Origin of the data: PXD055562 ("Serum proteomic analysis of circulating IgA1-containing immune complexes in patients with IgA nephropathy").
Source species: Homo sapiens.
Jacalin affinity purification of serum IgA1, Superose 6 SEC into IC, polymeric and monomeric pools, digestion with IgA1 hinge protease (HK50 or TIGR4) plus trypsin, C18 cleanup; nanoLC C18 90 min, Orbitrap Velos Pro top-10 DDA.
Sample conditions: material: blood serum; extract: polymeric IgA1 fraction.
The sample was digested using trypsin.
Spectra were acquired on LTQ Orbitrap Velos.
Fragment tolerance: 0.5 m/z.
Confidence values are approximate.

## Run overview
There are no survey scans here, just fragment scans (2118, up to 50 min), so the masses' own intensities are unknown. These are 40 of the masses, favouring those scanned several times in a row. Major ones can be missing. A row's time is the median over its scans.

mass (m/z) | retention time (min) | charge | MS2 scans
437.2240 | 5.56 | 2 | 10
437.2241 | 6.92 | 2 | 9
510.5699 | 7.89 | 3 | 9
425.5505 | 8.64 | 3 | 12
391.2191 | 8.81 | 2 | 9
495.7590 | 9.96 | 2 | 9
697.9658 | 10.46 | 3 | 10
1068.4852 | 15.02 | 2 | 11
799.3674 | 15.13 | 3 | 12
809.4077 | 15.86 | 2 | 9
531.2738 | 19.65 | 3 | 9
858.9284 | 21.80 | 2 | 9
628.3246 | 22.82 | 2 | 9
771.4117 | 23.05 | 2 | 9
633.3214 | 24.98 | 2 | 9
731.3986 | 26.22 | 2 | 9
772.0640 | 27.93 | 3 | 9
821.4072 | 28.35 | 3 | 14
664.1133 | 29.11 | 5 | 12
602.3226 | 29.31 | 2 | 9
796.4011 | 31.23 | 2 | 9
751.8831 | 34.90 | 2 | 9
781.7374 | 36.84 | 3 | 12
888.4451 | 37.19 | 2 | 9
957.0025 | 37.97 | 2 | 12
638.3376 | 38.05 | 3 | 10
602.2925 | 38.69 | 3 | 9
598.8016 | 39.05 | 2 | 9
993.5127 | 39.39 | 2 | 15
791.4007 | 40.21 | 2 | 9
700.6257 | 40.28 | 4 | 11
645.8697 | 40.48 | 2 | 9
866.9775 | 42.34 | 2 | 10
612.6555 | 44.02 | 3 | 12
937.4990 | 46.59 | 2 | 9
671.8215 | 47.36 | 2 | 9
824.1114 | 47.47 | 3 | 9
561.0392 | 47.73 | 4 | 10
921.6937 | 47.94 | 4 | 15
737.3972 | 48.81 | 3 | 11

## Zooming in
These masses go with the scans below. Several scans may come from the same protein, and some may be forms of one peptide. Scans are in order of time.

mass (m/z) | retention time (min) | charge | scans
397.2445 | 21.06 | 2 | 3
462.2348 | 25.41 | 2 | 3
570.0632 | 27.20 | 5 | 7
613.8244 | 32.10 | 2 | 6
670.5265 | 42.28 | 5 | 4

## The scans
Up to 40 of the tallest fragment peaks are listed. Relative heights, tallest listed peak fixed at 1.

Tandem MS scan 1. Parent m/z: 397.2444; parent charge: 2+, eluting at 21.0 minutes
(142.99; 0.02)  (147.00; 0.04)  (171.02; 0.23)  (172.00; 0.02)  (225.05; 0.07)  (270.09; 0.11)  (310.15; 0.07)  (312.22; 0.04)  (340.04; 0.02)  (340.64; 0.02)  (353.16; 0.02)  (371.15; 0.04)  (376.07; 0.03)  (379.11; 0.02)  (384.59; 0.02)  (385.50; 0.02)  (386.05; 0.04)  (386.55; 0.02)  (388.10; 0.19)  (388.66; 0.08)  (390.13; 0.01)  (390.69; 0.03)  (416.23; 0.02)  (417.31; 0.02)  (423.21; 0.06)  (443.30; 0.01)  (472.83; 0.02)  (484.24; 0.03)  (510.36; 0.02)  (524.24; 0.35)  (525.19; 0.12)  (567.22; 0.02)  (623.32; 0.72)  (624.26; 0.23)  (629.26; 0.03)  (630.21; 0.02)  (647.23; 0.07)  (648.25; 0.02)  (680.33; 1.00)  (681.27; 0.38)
Top hit: LGLLSYK
Probability correct: 90%
Next best: LGLSLYK (5%)
The peaks leave doubt about the order of one residue pair.
Peaks accounted for under the best match:
| m/z | ion |
|---|---|
| 147.00 | y1+ |
| 310.15 | y2+ |
| 510.36 | y4+ |
| 623.32 | y5+ |
| 312.22 | y5++ |
| 680.33 | y6+ |
| 171.02 | b2+ |
| 484.24 | b5+ |
| 647.23 | b6+ |
| 629.26 | b6-H2O+ |
| 142.99 | a2+ |
| 388.10 | parent-H2O++ |
| 624.26 | y5+ iso1 |
| 648.25 | b6+ iso1 |
| 681.27 | y6+ iso1 |

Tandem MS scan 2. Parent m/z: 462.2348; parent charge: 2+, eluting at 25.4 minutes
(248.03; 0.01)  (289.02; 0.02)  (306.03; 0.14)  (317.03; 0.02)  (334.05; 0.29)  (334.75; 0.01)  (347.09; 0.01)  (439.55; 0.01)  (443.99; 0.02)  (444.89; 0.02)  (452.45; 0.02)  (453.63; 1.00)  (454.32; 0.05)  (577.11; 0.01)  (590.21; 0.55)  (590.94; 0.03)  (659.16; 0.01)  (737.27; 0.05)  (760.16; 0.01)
Top hit: DAM[+15.9949]RSVTK
Probability correct: 95%
Next best: none in contention
Peaks accounted for:
| m/z | ion |
|---|---|
| 248.03 | y2+ |
| 347.09 | y3+ |
| 590.21 | y5+ |
| 737.27 | y6+ |
| 334.05 | b3+ |
| 577.11 | b5+ |
| 306.03 | a3+ |

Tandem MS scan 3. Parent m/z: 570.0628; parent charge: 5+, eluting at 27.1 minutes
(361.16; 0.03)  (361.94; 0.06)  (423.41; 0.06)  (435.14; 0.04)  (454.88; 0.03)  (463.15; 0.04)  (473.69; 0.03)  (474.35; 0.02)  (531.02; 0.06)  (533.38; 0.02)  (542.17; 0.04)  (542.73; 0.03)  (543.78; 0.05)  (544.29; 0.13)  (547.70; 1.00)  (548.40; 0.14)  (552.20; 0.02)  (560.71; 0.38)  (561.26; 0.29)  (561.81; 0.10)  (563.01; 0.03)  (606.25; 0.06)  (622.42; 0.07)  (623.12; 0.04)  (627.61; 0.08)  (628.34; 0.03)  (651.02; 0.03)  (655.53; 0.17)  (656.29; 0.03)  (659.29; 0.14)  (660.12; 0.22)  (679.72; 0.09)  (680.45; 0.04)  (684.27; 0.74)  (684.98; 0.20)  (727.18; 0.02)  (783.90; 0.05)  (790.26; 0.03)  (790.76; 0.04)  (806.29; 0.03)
Top hit: TSREDMFSEKQDIPFVEQEDPYR
Probability correct: 60%
Next best: something else (40%)
Peaks accounted for:
| m/z | ion |
|---|---|
| 435.14 | y3+ |
| 474.35 | b4+ |
| 561.26 | a5+ |

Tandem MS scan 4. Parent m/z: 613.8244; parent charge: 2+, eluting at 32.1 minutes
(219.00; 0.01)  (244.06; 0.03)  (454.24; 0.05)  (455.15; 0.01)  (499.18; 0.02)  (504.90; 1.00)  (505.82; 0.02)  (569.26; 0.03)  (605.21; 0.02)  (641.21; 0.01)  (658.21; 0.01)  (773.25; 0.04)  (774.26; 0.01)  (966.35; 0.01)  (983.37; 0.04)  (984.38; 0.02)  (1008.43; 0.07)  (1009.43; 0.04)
Top hit: M[+15.9949]APHLRRDSK
Probability correct: 90%
Next best: none in contention
Peaks accounted for:
| m/z | ion |
|---|---|
| 1008.43 | y8+ |
| 504.90 | y8++ or y4+ |
| 1009.43 | y8+ iso1 |

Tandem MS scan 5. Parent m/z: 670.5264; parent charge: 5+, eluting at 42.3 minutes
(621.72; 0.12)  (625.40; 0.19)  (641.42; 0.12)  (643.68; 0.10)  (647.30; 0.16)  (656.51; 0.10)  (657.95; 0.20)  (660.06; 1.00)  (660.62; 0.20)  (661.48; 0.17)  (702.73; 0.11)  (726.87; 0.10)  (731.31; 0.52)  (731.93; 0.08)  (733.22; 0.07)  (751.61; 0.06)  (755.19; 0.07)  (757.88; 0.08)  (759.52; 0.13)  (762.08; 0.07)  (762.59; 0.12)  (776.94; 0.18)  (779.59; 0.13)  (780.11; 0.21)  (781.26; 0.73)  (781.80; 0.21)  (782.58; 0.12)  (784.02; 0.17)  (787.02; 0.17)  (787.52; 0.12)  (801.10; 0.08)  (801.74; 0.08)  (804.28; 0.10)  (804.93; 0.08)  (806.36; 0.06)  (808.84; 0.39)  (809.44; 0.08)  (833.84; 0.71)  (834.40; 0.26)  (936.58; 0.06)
Top hit: [+42.0106]-MAGGGGDLSTRMFTEDQGVDDRLLYDIVFK
Probability correct: 60%
Next best: something else (40%)
Peaks accounted for: none made

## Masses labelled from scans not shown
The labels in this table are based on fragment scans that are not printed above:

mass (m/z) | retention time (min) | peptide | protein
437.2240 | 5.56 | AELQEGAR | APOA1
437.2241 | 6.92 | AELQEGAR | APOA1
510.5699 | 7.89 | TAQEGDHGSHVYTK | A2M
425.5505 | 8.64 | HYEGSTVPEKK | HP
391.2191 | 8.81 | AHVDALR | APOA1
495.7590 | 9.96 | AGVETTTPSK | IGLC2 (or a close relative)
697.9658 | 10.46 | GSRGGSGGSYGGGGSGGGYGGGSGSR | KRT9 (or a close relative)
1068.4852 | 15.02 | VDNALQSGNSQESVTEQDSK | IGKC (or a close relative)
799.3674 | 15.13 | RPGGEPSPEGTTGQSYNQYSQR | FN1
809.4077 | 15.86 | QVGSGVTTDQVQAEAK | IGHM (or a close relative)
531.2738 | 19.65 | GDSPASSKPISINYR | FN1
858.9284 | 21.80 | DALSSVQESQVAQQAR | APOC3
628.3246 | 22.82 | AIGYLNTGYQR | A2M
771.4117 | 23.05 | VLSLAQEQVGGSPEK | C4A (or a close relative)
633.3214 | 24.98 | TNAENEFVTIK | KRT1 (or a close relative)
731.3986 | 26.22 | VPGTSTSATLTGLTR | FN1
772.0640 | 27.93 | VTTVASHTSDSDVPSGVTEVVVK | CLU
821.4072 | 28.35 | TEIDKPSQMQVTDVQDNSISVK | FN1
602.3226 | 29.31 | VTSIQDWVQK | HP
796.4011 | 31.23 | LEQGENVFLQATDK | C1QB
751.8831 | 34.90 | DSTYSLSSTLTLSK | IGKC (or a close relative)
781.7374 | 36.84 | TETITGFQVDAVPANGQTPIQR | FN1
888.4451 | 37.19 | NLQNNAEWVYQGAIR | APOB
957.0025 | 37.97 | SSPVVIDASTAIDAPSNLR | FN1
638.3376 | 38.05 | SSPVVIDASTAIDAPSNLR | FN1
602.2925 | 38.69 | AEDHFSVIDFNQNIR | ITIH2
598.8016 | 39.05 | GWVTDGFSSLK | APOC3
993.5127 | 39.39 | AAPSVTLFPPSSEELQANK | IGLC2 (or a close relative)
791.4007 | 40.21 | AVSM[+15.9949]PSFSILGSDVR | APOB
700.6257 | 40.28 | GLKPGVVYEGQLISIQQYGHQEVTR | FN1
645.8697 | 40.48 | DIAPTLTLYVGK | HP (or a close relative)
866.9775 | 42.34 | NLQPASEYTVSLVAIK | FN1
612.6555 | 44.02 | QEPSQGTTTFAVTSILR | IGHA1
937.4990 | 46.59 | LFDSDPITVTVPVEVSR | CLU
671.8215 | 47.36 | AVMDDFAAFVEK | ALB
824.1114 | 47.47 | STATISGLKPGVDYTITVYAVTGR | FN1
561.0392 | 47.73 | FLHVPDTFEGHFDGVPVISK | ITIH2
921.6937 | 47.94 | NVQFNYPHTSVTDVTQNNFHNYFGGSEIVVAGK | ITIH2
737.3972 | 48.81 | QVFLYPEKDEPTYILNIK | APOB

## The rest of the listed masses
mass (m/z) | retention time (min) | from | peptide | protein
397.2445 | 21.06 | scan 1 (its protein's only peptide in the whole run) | LGLLSYK | TDRD6 (rests on one peptide)
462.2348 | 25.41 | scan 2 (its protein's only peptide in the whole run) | DAM[+15.9949]RSVTK | DDX56 (rests on one peptide)
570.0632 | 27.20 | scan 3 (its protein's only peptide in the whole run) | TSREDMFSEKQDIPFVEQEDPYR (uncertain) | TMEM131L, if the peptide is right (rests on one peptide)
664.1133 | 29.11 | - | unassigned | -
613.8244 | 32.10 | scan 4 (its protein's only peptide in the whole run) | M[+15.9949]APHLRRDSK | SKAP1 (rests on one peptide)
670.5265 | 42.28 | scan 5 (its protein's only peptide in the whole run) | [+42.0106]-MAGGGGDLSTRMFTEDQGVDDRLLYDIVFK (uncertain) | SP100, if the peptide is right (rests on one peptide)